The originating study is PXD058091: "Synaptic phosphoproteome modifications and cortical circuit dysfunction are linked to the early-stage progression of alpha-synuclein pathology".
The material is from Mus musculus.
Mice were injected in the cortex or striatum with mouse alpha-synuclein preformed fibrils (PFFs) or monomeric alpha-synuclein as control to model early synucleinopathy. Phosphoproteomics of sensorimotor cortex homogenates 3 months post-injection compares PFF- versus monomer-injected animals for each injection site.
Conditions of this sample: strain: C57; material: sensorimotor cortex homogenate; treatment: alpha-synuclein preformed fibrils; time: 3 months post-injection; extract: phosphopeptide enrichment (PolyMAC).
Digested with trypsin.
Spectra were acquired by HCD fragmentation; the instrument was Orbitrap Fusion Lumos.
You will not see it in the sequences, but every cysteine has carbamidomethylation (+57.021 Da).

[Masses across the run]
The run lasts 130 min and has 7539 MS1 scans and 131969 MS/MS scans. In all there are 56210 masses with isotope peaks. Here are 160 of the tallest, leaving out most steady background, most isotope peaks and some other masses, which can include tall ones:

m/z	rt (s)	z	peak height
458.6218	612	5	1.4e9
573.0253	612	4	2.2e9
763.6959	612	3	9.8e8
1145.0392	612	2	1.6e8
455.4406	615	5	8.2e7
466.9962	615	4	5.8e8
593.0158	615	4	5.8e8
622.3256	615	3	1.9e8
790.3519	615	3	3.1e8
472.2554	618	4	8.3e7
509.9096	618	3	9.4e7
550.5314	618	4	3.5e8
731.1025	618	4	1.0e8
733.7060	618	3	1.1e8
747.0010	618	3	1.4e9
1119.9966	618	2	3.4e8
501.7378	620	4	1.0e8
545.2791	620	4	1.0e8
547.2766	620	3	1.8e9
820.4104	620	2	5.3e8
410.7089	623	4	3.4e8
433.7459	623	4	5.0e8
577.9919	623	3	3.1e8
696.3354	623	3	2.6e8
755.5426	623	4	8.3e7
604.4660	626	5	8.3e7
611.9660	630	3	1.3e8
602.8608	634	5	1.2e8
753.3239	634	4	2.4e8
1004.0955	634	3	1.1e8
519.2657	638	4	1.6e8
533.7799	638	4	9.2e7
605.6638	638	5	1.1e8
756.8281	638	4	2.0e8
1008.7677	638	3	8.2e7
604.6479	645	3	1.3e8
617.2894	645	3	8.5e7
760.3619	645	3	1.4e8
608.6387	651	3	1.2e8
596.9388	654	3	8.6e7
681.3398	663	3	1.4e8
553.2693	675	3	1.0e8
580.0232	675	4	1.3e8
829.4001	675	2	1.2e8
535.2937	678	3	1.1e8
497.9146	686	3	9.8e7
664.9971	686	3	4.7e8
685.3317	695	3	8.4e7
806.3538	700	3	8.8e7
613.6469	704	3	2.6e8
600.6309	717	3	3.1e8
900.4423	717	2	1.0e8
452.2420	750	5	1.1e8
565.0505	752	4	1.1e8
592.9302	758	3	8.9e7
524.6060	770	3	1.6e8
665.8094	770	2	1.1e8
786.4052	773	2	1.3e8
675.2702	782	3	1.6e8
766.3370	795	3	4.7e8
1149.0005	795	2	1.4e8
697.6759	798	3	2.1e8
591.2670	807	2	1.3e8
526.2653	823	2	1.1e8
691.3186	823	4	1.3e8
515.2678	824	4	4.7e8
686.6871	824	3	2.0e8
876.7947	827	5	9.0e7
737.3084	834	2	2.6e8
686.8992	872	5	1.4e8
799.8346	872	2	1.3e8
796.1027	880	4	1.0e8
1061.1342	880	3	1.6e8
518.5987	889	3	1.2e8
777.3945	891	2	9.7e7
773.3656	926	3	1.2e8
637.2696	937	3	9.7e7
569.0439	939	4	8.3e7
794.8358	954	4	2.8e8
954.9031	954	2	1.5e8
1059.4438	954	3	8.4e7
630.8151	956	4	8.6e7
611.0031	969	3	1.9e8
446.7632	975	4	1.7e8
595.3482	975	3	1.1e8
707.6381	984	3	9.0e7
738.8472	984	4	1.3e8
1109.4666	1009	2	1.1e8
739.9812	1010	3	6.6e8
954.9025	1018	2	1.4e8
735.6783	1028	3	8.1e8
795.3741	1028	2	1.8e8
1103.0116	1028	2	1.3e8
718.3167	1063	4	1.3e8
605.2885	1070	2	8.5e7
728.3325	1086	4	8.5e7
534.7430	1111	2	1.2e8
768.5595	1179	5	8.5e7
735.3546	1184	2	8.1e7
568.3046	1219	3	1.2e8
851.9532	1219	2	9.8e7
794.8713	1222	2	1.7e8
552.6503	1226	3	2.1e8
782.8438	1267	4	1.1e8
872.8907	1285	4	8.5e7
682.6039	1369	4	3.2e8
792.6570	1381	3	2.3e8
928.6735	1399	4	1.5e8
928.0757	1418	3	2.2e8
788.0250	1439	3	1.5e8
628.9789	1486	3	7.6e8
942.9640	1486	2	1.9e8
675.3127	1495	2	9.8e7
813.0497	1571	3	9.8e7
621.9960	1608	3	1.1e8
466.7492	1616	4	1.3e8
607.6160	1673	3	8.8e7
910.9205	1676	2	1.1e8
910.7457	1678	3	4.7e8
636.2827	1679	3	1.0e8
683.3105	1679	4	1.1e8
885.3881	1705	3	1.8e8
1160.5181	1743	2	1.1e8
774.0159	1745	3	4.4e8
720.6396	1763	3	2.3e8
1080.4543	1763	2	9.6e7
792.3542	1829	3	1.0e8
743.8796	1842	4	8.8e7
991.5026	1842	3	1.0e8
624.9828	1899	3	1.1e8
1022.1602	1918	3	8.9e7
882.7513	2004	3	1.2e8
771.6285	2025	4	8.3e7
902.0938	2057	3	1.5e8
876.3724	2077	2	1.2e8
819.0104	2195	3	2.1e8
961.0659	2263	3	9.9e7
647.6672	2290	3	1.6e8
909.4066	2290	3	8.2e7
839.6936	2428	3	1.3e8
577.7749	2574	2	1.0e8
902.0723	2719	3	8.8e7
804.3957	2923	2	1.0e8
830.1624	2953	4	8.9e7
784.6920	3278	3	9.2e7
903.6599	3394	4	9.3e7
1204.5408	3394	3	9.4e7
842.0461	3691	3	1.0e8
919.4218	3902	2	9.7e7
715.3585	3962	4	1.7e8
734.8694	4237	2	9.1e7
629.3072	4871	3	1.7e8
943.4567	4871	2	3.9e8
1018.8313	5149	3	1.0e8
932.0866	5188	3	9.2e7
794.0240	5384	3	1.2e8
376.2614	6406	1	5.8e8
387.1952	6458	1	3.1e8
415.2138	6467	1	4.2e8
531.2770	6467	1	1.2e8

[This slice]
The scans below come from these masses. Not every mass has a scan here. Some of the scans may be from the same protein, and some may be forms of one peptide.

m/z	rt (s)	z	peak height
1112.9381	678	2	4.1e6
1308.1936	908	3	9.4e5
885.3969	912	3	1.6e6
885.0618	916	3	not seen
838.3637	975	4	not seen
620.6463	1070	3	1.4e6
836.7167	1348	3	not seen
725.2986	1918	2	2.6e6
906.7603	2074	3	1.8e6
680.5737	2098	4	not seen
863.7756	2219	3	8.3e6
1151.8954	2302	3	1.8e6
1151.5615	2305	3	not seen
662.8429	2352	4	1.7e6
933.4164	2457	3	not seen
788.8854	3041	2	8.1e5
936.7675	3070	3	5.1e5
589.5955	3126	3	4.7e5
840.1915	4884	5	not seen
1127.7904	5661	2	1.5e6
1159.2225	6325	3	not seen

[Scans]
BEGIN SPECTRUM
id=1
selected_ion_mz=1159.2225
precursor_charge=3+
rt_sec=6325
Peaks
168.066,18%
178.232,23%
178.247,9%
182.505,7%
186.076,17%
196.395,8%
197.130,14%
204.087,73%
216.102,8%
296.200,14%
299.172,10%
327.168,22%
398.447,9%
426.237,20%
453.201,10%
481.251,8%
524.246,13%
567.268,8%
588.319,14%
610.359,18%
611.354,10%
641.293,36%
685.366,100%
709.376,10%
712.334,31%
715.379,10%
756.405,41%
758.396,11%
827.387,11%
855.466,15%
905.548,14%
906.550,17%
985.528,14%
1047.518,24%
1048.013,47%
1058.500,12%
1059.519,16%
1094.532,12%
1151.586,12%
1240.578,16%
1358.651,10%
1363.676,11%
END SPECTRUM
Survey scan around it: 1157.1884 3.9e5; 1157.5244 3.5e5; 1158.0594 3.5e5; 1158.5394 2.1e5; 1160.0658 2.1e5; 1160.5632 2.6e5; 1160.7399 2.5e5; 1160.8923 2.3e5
Peaks accounted for: none made
Possible identities: unassigned

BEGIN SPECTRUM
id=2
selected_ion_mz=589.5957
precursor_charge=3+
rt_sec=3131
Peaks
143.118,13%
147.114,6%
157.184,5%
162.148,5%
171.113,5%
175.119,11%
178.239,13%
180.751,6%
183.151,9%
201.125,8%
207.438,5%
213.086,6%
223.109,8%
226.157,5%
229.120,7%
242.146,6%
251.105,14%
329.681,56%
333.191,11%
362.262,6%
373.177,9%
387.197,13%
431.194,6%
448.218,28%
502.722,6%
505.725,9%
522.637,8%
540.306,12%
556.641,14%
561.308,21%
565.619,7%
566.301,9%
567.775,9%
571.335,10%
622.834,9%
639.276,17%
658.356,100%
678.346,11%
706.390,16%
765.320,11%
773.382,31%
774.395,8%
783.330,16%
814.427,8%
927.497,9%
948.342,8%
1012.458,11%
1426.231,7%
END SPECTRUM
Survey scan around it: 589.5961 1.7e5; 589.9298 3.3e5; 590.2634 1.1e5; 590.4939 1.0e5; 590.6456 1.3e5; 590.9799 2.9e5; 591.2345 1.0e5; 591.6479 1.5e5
Peaks accounted for:
ion	m/z
y1 +R	175.119
y3 +SA	333.191
y4 +D	448.218
y5 +L	561.308
y6 +P	658.356
y6^2+	329.681
y7 +D	773.382
y7^2+	387.197
y4-NH3	431.194
b8-H3PO4	639.276
b10-H3PO4	783.330
internal GL-CO	143.118
internal GL	171.113
internal LD-CO	201.125
internal DP	213.086
internal LD	229.120
internal SGLD	373.177
Possible identities:
1) DSAS[Phospho]PGAASGLDPLDSAR (confidence 0.70)
2) DS[Phospho]ASPGAASGLDPLDSAR (confidence 0.15)

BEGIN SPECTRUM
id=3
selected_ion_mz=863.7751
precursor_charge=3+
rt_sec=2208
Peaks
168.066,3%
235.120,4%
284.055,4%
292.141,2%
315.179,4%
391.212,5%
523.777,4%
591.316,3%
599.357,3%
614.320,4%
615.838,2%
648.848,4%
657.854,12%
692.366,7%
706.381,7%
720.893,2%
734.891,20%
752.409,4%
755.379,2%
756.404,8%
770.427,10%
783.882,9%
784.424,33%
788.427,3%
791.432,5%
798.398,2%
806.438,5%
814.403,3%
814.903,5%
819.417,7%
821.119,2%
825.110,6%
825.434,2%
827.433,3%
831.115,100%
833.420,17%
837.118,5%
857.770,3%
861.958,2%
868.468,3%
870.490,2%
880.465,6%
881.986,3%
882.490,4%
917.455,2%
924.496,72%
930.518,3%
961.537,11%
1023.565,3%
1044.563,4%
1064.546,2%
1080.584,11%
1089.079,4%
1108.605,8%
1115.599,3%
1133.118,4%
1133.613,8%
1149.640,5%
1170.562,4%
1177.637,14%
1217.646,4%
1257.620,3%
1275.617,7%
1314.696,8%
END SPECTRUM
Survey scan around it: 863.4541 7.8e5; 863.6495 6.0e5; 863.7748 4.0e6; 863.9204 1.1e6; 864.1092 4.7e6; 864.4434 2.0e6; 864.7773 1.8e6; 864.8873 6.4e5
Peaks accounted for:
ion	m/z
y8	756.404
y10 +PA	924.496
y11 +V	1023.565
y12 +G	1080.584
y13 +H	1217.646
y14 +P	1314.696
y14^2+	657.854
y17^2+ +PSL	806.438
b3 +ASR	315.179
b12	1275.617
b15^2+ +PHG	783.882
b16^2+ +V	833.420
b18^2+ +PA	917.455
y14-H2O^2+	648.848
y18-NH3^2+	861.958
y23-H3PO4^2+	1089.079
b8-H3PO4	752.409
b9-H3PO4	880.465
b11-H3PO4	1064.546
b12-H3PO4	1177.637
b14-H3PO4^2+	706.381
b15-H3PO4^2+	734.891
b16-H3PO4^2+	784.424
b18-H3PO4^2+	868.468
b22-H3PO4^2+	1044.563
precursor-H3PO4^3+	831.115
precursor-H2O^3+	857.770
internal PH	235.120
internal PHG	292.141
internal PHGV	391.212
Possible identities:
1) ASRPLSAS[Phospho]QPSLPHGVPAPSPAASAR (confidence 0.45)
2) ASRPLS[Phospho]ASQPSLPHGVPAPSPAASAR (confidence 0.40)

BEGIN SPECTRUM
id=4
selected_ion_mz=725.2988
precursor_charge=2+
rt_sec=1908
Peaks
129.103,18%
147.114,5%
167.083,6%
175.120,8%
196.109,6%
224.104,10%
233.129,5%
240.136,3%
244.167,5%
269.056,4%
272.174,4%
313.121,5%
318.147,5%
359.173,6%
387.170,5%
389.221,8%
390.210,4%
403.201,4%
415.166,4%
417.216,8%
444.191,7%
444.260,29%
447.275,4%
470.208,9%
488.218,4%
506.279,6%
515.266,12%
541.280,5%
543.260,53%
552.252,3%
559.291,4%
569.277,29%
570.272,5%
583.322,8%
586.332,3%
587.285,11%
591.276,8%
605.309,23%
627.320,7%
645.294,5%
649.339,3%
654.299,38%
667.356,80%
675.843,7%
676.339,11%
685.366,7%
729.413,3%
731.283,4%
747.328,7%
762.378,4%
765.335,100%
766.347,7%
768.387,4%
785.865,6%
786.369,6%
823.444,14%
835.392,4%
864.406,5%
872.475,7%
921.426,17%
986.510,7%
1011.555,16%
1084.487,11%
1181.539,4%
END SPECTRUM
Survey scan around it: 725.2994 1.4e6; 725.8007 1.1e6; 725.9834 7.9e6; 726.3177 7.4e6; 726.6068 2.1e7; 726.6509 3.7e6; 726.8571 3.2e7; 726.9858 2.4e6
Peaks accounted for:
ion	m/z
y1 +R	175.120
y4 +PAT	444.260
y7 +PGS[Phospho]	765.335
y8 +V	864.406
y9 +G	921.426
y10 +Y	1084.487
y11 +P	1181.539
y11^2+	591.276
b2 +TS[Phospho]	269.056
y7-H3PO4	667.356
y7-H2O	747.328
y9-H3PO4	823.444
y10-H3PO4	986.510
b5-H3PO4	488.218
b6-H3PO4	587.285
internal PYG	318.147
internal PYGV	417.216
Possible identities:
1) TS[Phospho]PYGVPGS[Phospho]PATR (confidence 0.75)
2) T[Phospho]SPYGVPGS[Phospho]PATR (confidence 0.20)

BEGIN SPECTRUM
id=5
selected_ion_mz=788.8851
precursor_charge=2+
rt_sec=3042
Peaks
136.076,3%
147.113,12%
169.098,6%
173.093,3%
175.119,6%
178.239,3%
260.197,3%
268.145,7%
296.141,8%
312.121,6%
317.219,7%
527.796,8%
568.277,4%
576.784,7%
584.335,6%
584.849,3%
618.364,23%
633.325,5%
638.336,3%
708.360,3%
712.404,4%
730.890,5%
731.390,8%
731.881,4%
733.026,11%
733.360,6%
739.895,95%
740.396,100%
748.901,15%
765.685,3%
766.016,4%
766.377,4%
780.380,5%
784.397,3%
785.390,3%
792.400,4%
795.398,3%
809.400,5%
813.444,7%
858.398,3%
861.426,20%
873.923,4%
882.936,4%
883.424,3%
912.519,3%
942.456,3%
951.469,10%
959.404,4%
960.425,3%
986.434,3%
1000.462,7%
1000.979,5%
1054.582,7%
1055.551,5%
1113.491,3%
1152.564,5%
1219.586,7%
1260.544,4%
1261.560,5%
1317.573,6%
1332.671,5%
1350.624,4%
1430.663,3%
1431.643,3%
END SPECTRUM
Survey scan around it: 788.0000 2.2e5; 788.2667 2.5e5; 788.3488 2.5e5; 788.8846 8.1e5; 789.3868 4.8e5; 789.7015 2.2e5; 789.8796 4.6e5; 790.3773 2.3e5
Peaks accounted for:
ion	m/z
y1 +K	147.113
y2 +I	260.197
y3 +G	317.219
y6 +PGF	618.364
y10	1152.564
y10^2+	576.784
y11^2+ +L	633.325
y13^2+ +AE	733.360
b3 +[Gln->pyro-Glu]-QAE	312.121
b7	792.400
b8 +S[Phospho]	959.404
b10 +PG	1113.491
b11 +F	1260.544
b12 +G	1317.573
b13 +I	1430.663
y10-H3PO4	1054.582
y10-H3PO4^2+	527.796
y10-NH3^2+	568.277
y11-H3PO4^2+	584.335
b8-H3PO4	861.426
b12-H3PO4	1219.586
b13-H3PO4	1332.671
precursor-H3PO4^2+	739.895
precursor-NH3^2+	780.380
precursor-H3PO4^2+ isotope	740.396
Possible identities:
1) [Gln->pyro-Glu]-QAELPNRS[Phospho]PGFGIK (confidence 0.99)

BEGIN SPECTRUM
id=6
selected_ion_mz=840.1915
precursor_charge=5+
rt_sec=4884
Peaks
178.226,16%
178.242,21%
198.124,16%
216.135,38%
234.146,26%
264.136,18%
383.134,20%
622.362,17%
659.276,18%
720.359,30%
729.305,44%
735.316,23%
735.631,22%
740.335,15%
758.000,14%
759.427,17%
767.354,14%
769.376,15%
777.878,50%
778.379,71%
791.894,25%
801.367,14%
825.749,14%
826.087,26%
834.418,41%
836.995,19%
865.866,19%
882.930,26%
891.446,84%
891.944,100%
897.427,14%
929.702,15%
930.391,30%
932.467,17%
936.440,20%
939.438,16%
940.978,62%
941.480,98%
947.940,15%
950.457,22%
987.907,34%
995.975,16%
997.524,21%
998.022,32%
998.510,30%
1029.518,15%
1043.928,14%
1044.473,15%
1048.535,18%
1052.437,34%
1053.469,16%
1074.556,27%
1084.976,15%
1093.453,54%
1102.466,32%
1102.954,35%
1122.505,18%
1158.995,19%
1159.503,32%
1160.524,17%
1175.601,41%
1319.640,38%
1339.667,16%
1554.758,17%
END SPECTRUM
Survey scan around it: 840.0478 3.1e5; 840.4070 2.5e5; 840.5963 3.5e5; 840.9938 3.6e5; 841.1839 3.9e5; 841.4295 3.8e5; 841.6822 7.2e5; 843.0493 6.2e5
Peaks accounted for:
ion	m/z
y2 +SK	234.146
y5 +FQI	622.362
y6 +H	759.427
y9 +SDL	1074.556
y10 +T	1175.601
y12^2+ +TY	720.359
y13 +D	1554.758
y13^2+	777.878
y14^2+ +L	834.418
y15^2+ +N	891.446
y16^2+ +V	940.978
y17^2+ +L	997.524
b2 +SK	216.135
b3 +S[Phospho]	383.134
b15^2+	865.866
b16^2+ +E	930.391
b17^2+ +D	987.907
b19^2+ +QT	1102.466
b19^3+	735.316
b20^2+ +L	1158.995
y13-NH3^2+	769.376
y15-NH3^2+	882.930
y16-NH3^2+	932.467
b2-H2O	198.124
b19-H3PO4^2+	1053.469
b19-H2O^2+	1093.453
y13^2+ isotope	778.379
y15^2+ isotope	891.944
y16^2+ isotope	941.480
y17^2+ isotope	998.022
b20^2+ isotope	1159.503
Possible identities:
1) SKS[Phospho]PPPPEEEAKDEEEDQTLVNLDTYTSDLHFQISK (confidence 0.55)
2) S[Phospho]KSPPPPEEEAKDEEEDQTLVNLDTYTSDLHFQISK (confidence 0.35)

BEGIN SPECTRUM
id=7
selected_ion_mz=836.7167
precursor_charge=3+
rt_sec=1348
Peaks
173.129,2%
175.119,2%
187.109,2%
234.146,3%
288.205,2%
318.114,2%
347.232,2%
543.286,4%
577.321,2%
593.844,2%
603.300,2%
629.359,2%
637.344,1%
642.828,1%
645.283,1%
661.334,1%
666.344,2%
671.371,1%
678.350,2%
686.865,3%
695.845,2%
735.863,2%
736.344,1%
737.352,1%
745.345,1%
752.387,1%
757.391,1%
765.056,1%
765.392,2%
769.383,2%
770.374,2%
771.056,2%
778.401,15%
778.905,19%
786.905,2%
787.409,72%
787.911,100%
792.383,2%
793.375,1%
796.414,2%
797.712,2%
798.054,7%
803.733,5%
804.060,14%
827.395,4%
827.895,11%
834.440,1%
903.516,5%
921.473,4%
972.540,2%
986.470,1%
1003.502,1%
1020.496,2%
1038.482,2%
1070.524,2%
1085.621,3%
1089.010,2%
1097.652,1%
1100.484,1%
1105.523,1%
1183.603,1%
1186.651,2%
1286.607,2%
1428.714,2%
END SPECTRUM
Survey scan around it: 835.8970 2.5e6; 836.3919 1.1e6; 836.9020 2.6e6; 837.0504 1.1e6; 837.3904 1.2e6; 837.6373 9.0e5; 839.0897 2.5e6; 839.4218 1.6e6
Peaks accounted for:
ion	m/z
y2 +SK	234.146
y5 +PPD	543.286
y6 +K	671.371
y7 +Y	834.440
y8 +S	921.473
y18^2+	1020.496
y9-NH3	1003.502
y20-H3PO4^2+	1105.523
b12-H3PO4^2+	645.283
b14-H3PO4^2+	745.345
b20-H3PO4^2+	1089.010
a2	173.129
precursor-H3PO4^3+	804.060
Possible identities:
1) SLS[Phospho]TDTSRQESDTVSYKPPDSK (confidence 0.30)
2) S[Phospho]LSTDTSRQESDTVSYKPPDSK (confidence 0.20)
3) SLST[Phospho]DTSRQESDTVSYKPPDSK (confidence 0.15)
4) SLSTDTSRQES[Phospho]DTVSYKPPDSK (confidence 0.15)

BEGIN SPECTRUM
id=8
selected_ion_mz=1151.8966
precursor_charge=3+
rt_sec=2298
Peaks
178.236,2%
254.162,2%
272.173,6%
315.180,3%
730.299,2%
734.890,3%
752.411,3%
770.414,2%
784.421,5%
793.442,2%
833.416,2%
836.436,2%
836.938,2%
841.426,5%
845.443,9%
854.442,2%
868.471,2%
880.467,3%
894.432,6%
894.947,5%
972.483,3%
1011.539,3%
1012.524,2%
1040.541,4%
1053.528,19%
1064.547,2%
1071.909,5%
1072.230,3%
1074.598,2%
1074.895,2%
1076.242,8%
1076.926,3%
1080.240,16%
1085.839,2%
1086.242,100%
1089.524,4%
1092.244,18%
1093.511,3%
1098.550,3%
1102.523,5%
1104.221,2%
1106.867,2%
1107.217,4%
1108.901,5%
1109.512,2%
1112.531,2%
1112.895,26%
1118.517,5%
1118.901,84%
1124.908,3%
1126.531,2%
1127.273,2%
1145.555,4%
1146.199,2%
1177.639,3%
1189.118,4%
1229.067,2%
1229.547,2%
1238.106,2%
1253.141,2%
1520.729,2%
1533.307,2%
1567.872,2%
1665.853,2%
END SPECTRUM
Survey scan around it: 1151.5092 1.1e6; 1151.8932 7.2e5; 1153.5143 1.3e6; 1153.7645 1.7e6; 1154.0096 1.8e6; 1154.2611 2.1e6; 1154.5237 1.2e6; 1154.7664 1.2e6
Peaks accounted for:
ion	m/z
y2 +PR	272.173
y10	1109.512
y18^2+	894.432
y20^2+ +GV	972.483
y22^2+ +PH	1089.524
y25^2+ +PSL	1238.106
b3 +ASR	315.180
b16^2+	833.416
y10-H3PO4	1011.539
y18-H3PO4^2+	845.443
y22-H3PO4^2+	1040.541
y25-H3PO4^2+	1189.118
y26-H3PO4^2+	1253.141
b5-H2O^2+	254.162
b8-H3PO4	752.411
b9-H3PO4	880.467
b11-H3PO4	1064.547
b12-H3PO4	1177.639
b15-H3PO4^2+	734.890
b16-H3PO4	1567.872
b16-H3PO4^2+	784.421
b18-H3PO4^2+	868.471
precursor-H3PO4^3+	1118.901
precursor-H2O^3+	1145.555
Possible identities:
1) ASRPLS[Phospho]ASQPSLPHGVPAPSPAASARPASSST[Phospho]PR with an M+1 precursor (confidence 0.20)
2) ASRPLSAS[Phospho]QPSLPHGVPAPSPAASARPASSST[Phospho]PR with an M+1 precursor (confidence 0.15)
3) ASRPLSASQPS[Phospho]LPHGVPAPSPAASARPASSST[Phospho]PR with an M+1 precursor (confidence 0.10)
4) ASRPLS[Phospho]ASQPSLPHGVPAPSPAASARPASS[Phospho]STPR with an M+1 precursor (confidence 0.05)

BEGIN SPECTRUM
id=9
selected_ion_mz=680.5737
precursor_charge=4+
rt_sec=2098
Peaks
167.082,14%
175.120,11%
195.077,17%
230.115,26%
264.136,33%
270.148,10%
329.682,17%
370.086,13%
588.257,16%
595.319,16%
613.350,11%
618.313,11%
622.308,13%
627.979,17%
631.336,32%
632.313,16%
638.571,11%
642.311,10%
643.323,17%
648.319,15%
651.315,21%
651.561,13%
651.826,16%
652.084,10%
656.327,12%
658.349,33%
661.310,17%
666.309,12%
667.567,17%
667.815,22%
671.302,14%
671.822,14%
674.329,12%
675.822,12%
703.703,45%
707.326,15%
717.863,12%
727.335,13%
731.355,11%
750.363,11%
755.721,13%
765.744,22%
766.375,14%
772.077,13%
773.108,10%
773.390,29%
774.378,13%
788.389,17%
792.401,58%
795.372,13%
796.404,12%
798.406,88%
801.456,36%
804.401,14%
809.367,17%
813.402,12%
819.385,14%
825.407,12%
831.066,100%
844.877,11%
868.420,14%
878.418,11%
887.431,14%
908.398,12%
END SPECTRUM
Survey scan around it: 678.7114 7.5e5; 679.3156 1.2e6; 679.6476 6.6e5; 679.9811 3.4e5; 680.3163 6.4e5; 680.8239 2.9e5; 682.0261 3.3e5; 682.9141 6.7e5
Peaks accounted for: none made
Possible identities: unknown

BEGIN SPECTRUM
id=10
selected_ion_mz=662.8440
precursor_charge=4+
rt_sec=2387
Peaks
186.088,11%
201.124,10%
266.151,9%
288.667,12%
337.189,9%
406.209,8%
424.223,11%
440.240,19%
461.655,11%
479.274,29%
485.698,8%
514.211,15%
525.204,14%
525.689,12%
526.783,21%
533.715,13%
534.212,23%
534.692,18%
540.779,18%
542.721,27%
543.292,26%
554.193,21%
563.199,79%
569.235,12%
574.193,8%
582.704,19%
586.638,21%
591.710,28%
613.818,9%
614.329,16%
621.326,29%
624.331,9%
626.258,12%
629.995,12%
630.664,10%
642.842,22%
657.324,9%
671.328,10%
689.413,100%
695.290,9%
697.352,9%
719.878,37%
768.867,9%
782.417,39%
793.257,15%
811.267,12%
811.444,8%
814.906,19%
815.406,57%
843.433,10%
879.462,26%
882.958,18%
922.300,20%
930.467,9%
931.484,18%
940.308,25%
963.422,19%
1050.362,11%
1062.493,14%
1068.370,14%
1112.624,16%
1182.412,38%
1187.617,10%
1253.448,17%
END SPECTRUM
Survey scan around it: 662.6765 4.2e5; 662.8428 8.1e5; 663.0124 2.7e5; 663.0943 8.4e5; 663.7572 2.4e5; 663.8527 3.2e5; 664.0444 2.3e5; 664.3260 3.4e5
Peaks accounted for:
ion	m/z
y5	543.292
y6 +A	614.329
y8 +PA	782.417
y9^2+ +P	440.240
y16^2+	768.867
b5	479.274
b6^2+ +P	288.667
b7 +L	689.413
b12	1112.624
y13-H3PO4	1187.617
y14-H3PO4^2+	642.842
y16-H3PO4^2+	719.878
y20-H3PO4^2+	882.958
y21-H3PO4^2+	931.484
internal APP	266.151
internal PPAA	337.189
internal PPAAS	424.223
Possible identities:
1) RAPPGPLPPAASPGPPAAS[Phospho]PPAAPSSPR (confidence 0.90)

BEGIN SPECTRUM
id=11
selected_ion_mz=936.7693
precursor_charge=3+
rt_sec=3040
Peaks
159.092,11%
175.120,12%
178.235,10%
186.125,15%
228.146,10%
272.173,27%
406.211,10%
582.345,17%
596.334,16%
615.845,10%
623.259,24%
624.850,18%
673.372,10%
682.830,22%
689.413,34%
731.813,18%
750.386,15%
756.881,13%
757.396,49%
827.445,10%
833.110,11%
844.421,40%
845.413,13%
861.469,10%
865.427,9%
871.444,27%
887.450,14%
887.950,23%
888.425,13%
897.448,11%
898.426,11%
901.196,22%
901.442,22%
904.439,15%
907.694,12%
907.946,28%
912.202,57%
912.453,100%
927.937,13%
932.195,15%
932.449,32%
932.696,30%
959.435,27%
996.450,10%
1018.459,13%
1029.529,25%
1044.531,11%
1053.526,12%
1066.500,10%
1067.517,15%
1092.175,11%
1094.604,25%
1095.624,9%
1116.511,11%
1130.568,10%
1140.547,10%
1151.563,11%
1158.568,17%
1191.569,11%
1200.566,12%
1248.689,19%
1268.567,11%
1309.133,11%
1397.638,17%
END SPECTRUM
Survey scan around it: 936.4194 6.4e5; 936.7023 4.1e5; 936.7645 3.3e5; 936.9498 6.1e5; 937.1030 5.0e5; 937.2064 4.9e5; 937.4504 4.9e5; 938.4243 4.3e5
Peaks accounted for:
ion	m/z
y1 +R	175.120
y2 +P	272.173
y5 +PSS[Phospho]	623.259
y9	959.435
y14^2+	731.813
b2 +RA	228.146
b7	689.413
y9-H3PO4	861.469
y14-H3PO4^2+	682.830
b13-H3PO4^2+	596.334
b14-H3PO4	1248.689
b14-H3PO4^2+	624.850
b15-H3PO4^2+	673.372
b23-H3PO4^2+	1044.531
Possible identities:
1) RAPPGPLPPAAS[Phospho]PGPPAAS[Phospho]PPAAPSS[Phospho]PR (confidence 0.80)
2) RAPPGPLPPAAS[Phospho]PGPPAAS[Phospho]PPAAPS[Phospho]SPR (confidence 0.10)

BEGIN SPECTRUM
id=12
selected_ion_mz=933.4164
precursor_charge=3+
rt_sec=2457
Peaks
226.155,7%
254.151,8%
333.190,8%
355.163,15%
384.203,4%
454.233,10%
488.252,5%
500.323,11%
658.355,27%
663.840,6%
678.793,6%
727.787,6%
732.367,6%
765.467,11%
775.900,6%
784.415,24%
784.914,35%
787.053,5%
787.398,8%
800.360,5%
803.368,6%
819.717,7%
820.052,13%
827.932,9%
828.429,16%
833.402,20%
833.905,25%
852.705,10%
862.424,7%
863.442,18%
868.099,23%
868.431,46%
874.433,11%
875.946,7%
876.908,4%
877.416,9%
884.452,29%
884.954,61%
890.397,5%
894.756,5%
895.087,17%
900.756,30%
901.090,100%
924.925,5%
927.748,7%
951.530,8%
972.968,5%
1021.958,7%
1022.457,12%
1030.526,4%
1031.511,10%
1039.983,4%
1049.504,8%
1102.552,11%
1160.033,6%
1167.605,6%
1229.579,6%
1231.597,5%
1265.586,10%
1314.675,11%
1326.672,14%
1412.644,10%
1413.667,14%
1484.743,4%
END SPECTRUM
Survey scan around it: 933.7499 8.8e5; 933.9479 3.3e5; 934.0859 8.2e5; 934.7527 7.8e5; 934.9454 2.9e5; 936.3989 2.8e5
Peaks accounted for:
ion	m/z
y3 +SAR	333.190
y6 +PLD	658.355
y10	1030.526
y14	1326.672
y14^2+	663.840
y20^2+	1039.983
b13-H2O^2+	727.787
b16-H3PO4^2+	800.360
b21-H3PO4^2+	1021.958
precursor-H3PO4^3+	900.756
b21-H3PO4^2+ isotope	1022.457
Possible identities:
1) TAAPS[Phospho]PDRRDSAS[Phospho]PGAASGLDPLDSAR (confidence 0.40)
2) T[Phospho]AAPSPDRRDSAS[Phospho]PGAASGLDPLDSAR (confidence 0.20)
3) TAAPS[Phospho]PDRRDS[Phospho]ASPGAASGLDPLDSAR (confidence 0.15)
4) T[Phospho]AAPSPDRRDS[Phospho]ASPGAASGLDPLDSAR (confidence 0.10)

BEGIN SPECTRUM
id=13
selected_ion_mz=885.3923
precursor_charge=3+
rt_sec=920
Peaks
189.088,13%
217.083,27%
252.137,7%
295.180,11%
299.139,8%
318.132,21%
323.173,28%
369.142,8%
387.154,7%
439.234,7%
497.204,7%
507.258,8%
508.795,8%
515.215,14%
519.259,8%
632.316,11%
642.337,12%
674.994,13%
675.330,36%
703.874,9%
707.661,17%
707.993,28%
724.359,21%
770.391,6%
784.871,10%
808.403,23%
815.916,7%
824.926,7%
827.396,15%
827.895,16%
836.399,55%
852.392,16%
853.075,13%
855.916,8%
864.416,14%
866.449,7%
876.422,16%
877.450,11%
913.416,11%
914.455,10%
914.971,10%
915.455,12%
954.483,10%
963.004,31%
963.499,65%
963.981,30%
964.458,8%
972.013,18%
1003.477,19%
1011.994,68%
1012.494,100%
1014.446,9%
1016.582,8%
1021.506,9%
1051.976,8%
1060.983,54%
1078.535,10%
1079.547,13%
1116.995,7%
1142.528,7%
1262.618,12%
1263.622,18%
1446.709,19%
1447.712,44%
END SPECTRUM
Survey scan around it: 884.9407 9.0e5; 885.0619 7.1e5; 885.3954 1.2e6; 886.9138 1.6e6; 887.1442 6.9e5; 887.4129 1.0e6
Peaks accounted for:
ion	m/z
y9	1016.582
y9^2+	508.795
y19^2+	1060.983
b2 +SE	217.083
b3 +T	318.132
y13-H3PO4^2+	703.874
y16-H3PO4^2+	864.416
y19-H3PO4^2+	1011.994
y19-H2O^2+	1051.976
b4-H2O	387.154
b5-H2O	515.215
b22-H3PO4^2+	1142.528
a2	189.088
internal QPP	323.173
y19-H3PO4^2+ isotope	1012.494
Possible identities:
1) SETSQPPTPGS[Phospho]PSHS[Phospho]PLHSGPRPR with an M+1 precursor (confidence 0.55)
2) SETSQPPTPGS[Phospho]PS[Phospho]HSPLHSGPRPR with an M+1 precursor (confidence 0.30)

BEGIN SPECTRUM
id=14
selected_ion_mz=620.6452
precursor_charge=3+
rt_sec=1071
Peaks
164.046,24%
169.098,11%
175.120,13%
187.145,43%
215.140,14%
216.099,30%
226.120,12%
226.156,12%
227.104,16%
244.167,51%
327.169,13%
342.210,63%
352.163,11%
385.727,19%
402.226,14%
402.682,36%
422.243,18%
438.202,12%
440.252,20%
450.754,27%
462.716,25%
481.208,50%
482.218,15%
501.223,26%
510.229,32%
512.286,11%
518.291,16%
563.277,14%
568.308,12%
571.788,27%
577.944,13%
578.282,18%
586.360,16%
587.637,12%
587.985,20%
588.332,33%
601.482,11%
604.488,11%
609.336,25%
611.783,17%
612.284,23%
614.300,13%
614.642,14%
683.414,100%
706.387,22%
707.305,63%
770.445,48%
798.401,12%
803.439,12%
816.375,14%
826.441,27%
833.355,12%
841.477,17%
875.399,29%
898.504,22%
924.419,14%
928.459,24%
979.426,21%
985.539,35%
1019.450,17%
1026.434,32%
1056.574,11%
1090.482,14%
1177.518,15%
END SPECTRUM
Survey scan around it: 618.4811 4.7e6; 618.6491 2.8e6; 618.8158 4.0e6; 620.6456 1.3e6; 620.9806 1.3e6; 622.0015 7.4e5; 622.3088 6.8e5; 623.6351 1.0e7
Peaks accounted for:
ion	m/z
y1 +R	175.120
y8	898.504
b10	1090.482
precursor-H2O^3+	614.642
Possible identities:
1) TSQNTVESDKDGNLVPR (confidence 0.30)

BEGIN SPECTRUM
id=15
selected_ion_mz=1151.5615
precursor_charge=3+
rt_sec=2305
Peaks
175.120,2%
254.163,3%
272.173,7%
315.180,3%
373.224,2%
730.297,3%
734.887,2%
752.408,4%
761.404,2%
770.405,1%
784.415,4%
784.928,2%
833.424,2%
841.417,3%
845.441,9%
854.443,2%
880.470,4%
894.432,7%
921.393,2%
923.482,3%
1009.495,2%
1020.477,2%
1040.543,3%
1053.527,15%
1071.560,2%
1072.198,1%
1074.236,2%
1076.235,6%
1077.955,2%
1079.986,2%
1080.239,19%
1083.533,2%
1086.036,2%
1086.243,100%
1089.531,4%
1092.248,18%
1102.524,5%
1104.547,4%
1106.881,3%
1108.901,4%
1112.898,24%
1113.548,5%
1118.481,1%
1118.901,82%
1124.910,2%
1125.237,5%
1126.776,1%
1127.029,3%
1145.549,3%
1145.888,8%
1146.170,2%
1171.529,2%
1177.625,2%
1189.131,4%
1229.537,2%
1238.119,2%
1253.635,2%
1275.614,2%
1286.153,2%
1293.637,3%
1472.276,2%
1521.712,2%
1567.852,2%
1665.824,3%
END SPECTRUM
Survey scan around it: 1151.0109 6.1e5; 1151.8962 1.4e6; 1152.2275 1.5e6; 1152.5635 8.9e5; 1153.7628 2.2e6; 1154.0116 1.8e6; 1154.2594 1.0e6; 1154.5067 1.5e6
Peaks accounted for:
ion	m/z
y1 +R	175.120
y2 +P	272.173
y3 +T	373.224
y18^2+	894.432
y22^2+	1089.531
y25^2+ +PSL	1238.119
b3 +ASR	315.180
b12	1275.614
b16	1665.824
b16^2+	833.424
b20^2+	1009.495
b26^2+	1286.153
y2-H2O	254.163
y9-H2O	1020.477
y16-H3PO4^2+	761.404
y18-H3PO4^2+	845.441
y20-H3PO4^2+	923.482
y22-H3PO4^2+	1040.543
y25-H3PO4^2+	1189.131
y26-NH3^2+	1293.637
b8-H3PO4	752.408
b9-H3PO4	880.470
b15-H3PO4^2+	734.887
b16-H3PO4	1567.852
b16-H3PO4^2+	784.415
precursor-H3PO4^3+	1118.901
precursor-H2O^3+	1145.549
precursor-NH3^3+	1145.888
Possible identities:
1) ASRPLS[Phospho]ASQPSLPHGVPAPSPAASARPAS[Phospho]SSTPR (confidence 0.15)
2) ASRPLS[Phospho]ASQPSLPHGVPAPSPAASARPASS[Phospho]STPR (confidence 0.15)
3) ASRPLS[Phospho]ASQPSLPHGVPAPSPAASARPASSS[Phospho]TPR (confidence 0.10)
4) ASRPLSAS[Phospho]QPSLPHGVPAPSPAASARPAS[Phospho]SSTPR (confidence 0.10)

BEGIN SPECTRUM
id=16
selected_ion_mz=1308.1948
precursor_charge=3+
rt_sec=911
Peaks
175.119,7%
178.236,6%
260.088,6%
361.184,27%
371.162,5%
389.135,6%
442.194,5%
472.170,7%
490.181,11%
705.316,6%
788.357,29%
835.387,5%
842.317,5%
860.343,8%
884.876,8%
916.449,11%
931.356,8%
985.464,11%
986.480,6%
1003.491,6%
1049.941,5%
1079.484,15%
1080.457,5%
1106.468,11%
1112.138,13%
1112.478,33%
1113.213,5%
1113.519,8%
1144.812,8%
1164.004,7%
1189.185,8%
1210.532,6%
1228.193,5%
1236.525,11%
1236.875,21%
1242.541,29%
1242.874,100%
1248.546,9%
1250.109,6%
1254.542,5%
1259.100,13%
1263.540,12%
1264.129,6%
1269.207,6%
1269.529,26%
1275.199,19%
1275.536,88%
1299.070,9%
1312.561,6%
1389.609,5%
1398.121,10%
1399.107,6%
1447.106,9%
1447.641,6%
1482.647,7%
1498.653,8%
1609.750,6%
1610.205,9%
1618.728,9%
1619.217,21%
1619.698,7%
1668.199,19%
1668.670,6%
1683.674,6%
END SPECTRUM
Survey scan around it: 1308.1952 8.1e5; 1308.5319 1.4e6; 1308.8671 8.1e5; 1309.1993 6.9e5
Peaks accounted for:
ion	m/z
y1 +R	175.119
y3 +GE	361.184
y8	788.357
y9 +K	916.449
b3 +SGD	260.088
b4 +E	389.135
b5 +T	490.181
b9	860.343
b10 +A	931.356
b16	1498.653
y10-H3PO4	985.464
y13-H3PO4^2+	705.316
y24-H3PO4^2+	1312.561
y27-H3PO4^2+	1447.106
y28-H3PO4^2+	1482.647
b5-H2O	472.170
b9-H2O	842.317
precursor-H3PO4^3+	1275.199
internal PGSEA	442.194
precursor-H3PO4^3+ isotope	1275.536
Possible identities:
1) SGDETPGSEAPGDKAVEEQGDDQDS[Phospho]EKS[Phospho]KPAGSDGER with an M+1 precursor (confidence 0.85)

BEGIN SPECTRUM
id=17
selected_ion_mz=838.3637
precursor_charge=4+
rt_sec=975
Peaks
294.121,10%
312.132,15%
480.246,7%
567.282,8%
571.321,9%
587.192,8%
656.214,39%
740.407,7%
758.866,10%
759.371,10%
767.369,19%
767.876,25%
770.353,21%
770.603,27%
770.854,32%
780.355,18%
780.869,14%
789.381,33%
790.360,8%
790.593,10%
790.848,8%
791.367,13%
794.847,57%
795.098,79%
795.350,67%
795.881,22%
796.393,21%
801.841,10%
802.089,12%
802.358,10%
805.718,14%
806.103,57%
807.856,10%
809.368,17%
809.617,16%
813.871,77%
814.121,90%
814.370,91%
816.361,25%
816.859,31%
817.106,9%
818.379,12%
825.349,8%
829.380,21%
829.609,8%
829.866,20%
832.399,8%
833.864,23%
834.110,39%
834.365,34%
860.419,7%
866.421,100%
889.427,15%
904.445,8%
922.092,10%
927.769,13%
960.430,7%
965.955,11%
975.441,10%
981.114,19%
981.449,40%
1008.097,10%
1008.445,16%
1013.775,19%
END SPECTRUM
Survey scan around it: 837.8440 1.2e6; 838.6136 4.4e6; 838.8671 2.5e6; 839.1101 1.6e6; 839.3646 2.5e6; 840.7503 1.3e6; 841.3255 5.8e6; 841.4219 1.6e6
Peaks accounted for:
ion	m/z
y4	480.246
y5 +S	567.282
y7 +SH	791.367
y14^2+	795.881
y17^2+ +PQD	965.955
y23^3+	866.421
y24^3+ +S[Phospho]	922.092
y25^3+ +D	960.430
y26^3+ +C	1013.775
y27^4+ +H	794.847
b3 +SSH	312.132
b5 +CD	587.192
b3-H2O	294.121
b6-H3PO4	656.214
precursor-H3PO4^4+	813.871
precursor-H2O^4+	833.864
precursor-NH3^4+	834.110
y27^4+ isotope	795.098
y27^4+ 2nd isotope	795.350
precursor-H3PO4^4+ isotope	814.121
precursor-H3PO4^4+ 2nd isotope	814.370
precursor-NH3^4+ isotope	834.365
Possible identities:
1) SSHCDS[Phospho]PPRSQTPQDTNRAEIDSHSFGEK (confidence 0.80)
2) SSHCDSPPRSQT[Phospho]PQDTNRAEIDSHSFGEK (confidence 0.05)

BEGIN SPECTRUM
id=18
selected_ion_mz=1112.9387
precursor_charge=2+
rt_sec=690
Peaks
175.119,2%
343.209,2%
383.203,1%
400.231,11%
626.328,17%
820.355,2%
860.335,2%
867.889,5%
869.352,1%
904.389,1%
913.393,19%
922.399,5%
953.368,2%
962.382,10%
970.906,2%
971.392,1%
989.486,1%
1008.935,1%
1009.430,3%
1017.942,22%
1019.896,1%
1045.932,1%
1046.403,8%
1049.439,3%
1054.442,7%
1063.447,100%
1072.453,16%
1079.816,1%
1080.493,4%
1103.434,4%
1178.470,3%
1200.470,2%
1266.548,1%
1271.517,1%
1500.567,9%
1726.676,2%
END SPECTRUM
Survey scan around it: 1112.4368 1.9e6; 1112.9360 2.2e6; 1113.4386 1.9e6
Peaks accounted for:
ion	m/z
y1 +R	175.119
y3 +PA	343.209
y4 +G	400.231
y6 +PE	626.328
y8 +CS[Phospho]	953.368
y10 +PQ	1178.470
y15^2+	869.352
y17^2+ +GE	962.382
y18^2+ +N[Deamidated]	1019.896
b9	860.335
b11 +GE	1046.403
b13 +PQ	1271.517
y4-NH3	383.203
y10-H3PO4	1080.493
y12-H3PO4	1266.548
y15-H3PO4^2+	820.355
y17-H3PO4^2+	913.393
y18-H3PO4^2+	970.906
b15-H3PO4	1500.567
b17-H3PO4	1726.676
precursor-H3PO4^2+	1063.447
precursor-H2O^2+	1103.434
Possible identities:
1) GGAN[Deamidated]GECGRGEPQCS[Phospho]PEGPAR with an M+1 precursor (confidence 0.90)

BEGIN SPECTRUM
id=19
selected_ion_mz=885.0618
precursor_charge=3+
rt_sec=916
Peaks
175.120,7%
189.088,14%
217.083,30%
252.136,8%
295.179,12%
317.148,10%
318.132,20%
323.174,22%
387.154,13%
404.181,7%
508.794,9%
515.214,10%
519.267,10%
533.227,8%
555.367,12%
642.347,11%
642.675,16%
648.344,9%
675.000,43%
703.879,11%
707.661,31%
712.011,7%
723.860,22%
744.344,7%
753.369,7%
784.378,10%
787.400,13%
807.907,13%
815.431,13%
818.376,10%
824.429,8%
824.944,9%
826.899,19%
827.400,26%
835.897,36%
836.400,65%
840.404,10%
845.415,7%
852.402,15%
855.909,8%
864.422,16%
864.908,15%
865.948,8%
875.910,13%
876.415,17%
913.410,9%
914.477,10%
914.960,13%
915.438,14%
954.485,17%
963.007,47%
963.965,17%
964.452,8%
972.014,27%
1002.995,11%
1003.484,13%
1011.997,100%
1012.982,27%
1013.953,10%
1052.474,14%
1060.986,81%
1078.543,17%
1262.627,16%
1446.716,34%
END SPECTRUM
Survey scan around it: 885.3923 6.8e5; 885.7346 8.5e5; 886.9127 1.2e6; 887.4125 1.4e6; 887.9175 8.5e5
Peaks accounted for:
ion	m/z
y1 +R	175.120
y9^2+	508.794
y16^2+	913.410
y19^2+ +PPT	1060.986
b2 +SE	217.083
b3 +T	318.132
b5 +SQ	533.227
y13-H3PO4^2+	703.879
y13-NH3^2+	744.344
y16-H3PO4^2+	864.422
y19-H3PO4^2+	1011.997
y19-NH3^2+	1052.474
b4-H2O	387.154
b5-H2O	515.214
b10-H2O	964.452
a2	189.088
precursor-H3PO4^3+	852.402
internal TSQ	317.148
internal QPP	323.174
Possible identities:
1) SETSQPPTPGS[Phospho]PSHS[Phospho]PLHSGPRPR (confidence 0.55)
2) SETSQPPTPGS[Phospho]PS[Phospho]HSPLHSGPRPR (confidence 0.25)

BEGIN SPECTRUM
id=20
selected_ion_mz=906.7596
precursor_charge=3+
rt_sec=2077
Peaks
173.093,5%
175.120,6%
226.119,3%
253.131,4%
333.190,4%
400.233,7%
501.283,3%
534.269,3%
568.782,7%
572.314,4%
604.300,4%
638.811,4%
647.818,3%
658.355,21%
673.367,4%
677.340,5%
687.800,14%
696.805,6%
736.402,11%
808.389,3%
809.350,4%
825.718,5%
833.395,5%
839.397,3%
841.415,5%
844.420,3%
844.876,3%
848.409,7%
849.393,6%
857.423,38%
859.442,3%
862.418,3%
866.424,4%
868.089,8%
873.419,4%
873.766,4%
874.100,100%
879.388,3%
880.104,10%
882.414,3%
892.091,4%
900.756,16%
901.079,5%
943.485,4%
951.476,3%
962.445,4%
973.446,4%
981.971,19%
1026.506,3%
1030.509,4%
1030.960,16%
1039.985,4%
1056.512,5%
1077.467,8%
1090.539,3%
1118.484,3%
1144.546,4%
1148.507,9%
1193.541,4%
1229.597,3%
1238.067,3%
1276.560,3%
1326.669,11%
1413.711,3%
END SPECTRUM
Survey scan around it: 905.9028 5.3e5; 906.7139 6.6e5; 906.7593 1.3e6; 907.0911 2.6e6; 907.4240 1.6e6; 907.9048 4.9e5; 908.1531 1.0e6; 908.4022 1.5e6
Peaks accounted for:
ion	m/z
y1 +R	175.120
y3 +SA	333.190
y6 +PLD	658.355
y9 +GLD	943.485
y10 +S	1030.509
y13 +GAA	1229.597
y14 +P	1326.669
y15 +S	1413.711
y20^2+	1039.985
y24^2+	1238.067
y24^3+	825.718
y25^3+ +A	849.393
b2 +TA	173.093
b10^2+	534.269
b13^2+ +S[Phospho]AS	696.805
b16^2+ +PGA	809.350
b17^2+ +A	844.876
b20^2+ +SGL	973.446
b21^2+ +D	1030.960
b24^2+ +PLD	1193.541
b3-H2O	226.119
b11-H3PO4^2+	568.782
b12-H3PO4^2+	604.300
b13-H3PO4^2+	647.818
b13-H2O^2+	687.800
b18-H3PO4^2+	839.397
b18-H2O^2+	879.388
b21-H3PO4^2+	981.971
b24-H3PO4^2+	1144.546
precursor-H3PO4^3+	874.100
precursor-H2O^3+	900.756
precursor-NH3^3+	901.079
Possible identities:
1) TAAPSPDRRDS[Phospho]ASPGAASGLDPLDSAR (confidence 0.90)
2) TAAPS[Phospho]PDRRDSASPGAASGLDPLDSAR (confidence 0.05)

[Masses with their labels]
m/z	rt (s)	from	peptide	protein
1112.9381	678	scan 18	GGAN[Deamidated]GECGRGEPQCS[Phospho]PEGPAR with an M+1 precursor	Hcn2
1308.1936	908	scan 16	SGDETPGSEAPGDKAVEEQGDDQDS[Phospho]EKS[Phospho]KPAGSDGER with an M+1 precursor	Hnrnpul2
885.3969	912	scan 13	SETSQPPTPGS[Phospho]PSHS[Phospho]PLHSGPRPR with an M+1 precursor (site uncertain)	Ttbk1
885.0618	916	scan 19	SETSQPPTPGS[Phospho]PSHS[Phospho]PLHSGPRPR (uncertain)	Ttbk1, if the peptide is right
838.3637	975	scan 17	SSHCDS[Phospho]PPRSQTPQDTNRAEIDSHSFGEK (site uncertain)	Bnip3
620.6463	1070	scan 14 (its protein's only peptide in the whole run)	TSQNTVESDKDGNLVPR (only a guess)	Kalrn (or a close relative), if the peptide is right (rests on one peptide)
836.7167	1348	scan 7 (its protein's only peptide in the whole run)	SLS[Phospho]TDTSRQESDTVSYKPPDSK (only a guess)	Tex2, if the peptide is right (rests on one peptide)
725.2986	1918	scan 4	TS[Phospho]PYGVPGS[Phospho]PATR (site uncertain)	Hcn2
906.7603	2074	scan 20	TAAPSPDRRDS[Phospho]ASPGAASGLDPLDSAR (site uncertain)	Hcn2
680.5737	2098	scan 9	unknown	-
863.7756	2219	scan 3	ASRPLSAS[Phospho]QPSLPHGVPAPSPAASAR (site uncertain)	Hcn2
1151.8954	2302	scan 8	ASRPLS[Phospho]ASQPSLPHGVPAPSPAASARPASSST[Phospho]PR with an M+1 precursor (only a guess)	Hcn2, if the peptide is right
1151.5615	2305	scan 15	ASRPLS[Phospho]ASQPSLPHGVPAPSPAASARPAS[Phospho]SSTPR (only a guess)	Hcn2, if the peptide is right
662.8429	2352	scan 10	RAPPGPLPPAASPGPPAAS[Phospho]PPAAPSSPR	Hcn2
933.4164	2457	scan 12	TAAPS[Phospho]PDRRDSAS[Phospho]PGAASGLDPLDSAR (site uncertain)	Hcn2
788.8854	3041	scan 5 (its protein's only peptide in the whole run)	[Gln->pyro-Glu]-QAELPNRS[Phospho]PGFGIK	Prpf40b (rests on one peptide)
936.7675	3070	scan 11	RAPPGPLPPAAS[Phospho]PGPPAAS[Phospho]PPAAPSS[Phospho]PR (site uncertain)	Hcn2
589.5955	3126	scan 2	DSAS[Phospho]PGAASGLDPLDSAR (site uncertain)	Hcn2
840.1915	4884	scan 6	SKS[Phospho]PPPPEEEAKDEEEDQTLVNLDTYTSDLHFQISK (site uncertain)	Hnrnpul2
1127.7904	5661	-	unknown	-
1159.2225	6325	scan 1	unknown	-

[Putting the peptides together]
- Scans 2, 3, 4, 10, 11, 12, 18 and 20: 6 peptides of Potassium/sodium hyperpolarization-activated cyclic nucleotide-gated channel 2 (Hcn2, O88703). These scans cover residues 76-96, 732-759, 763-775, 788-813 and 830-856 of its 863 residues. Scans 8 and 15 may belong here too.
- Scans 6 and 16: 2 peptides of Heterogeneous nuclear ribonucleoprotein U-like protein 2 (Hnrnpul2, Q00PI9). These scans cover residues 159-195 and 224-259 of its 745 residues.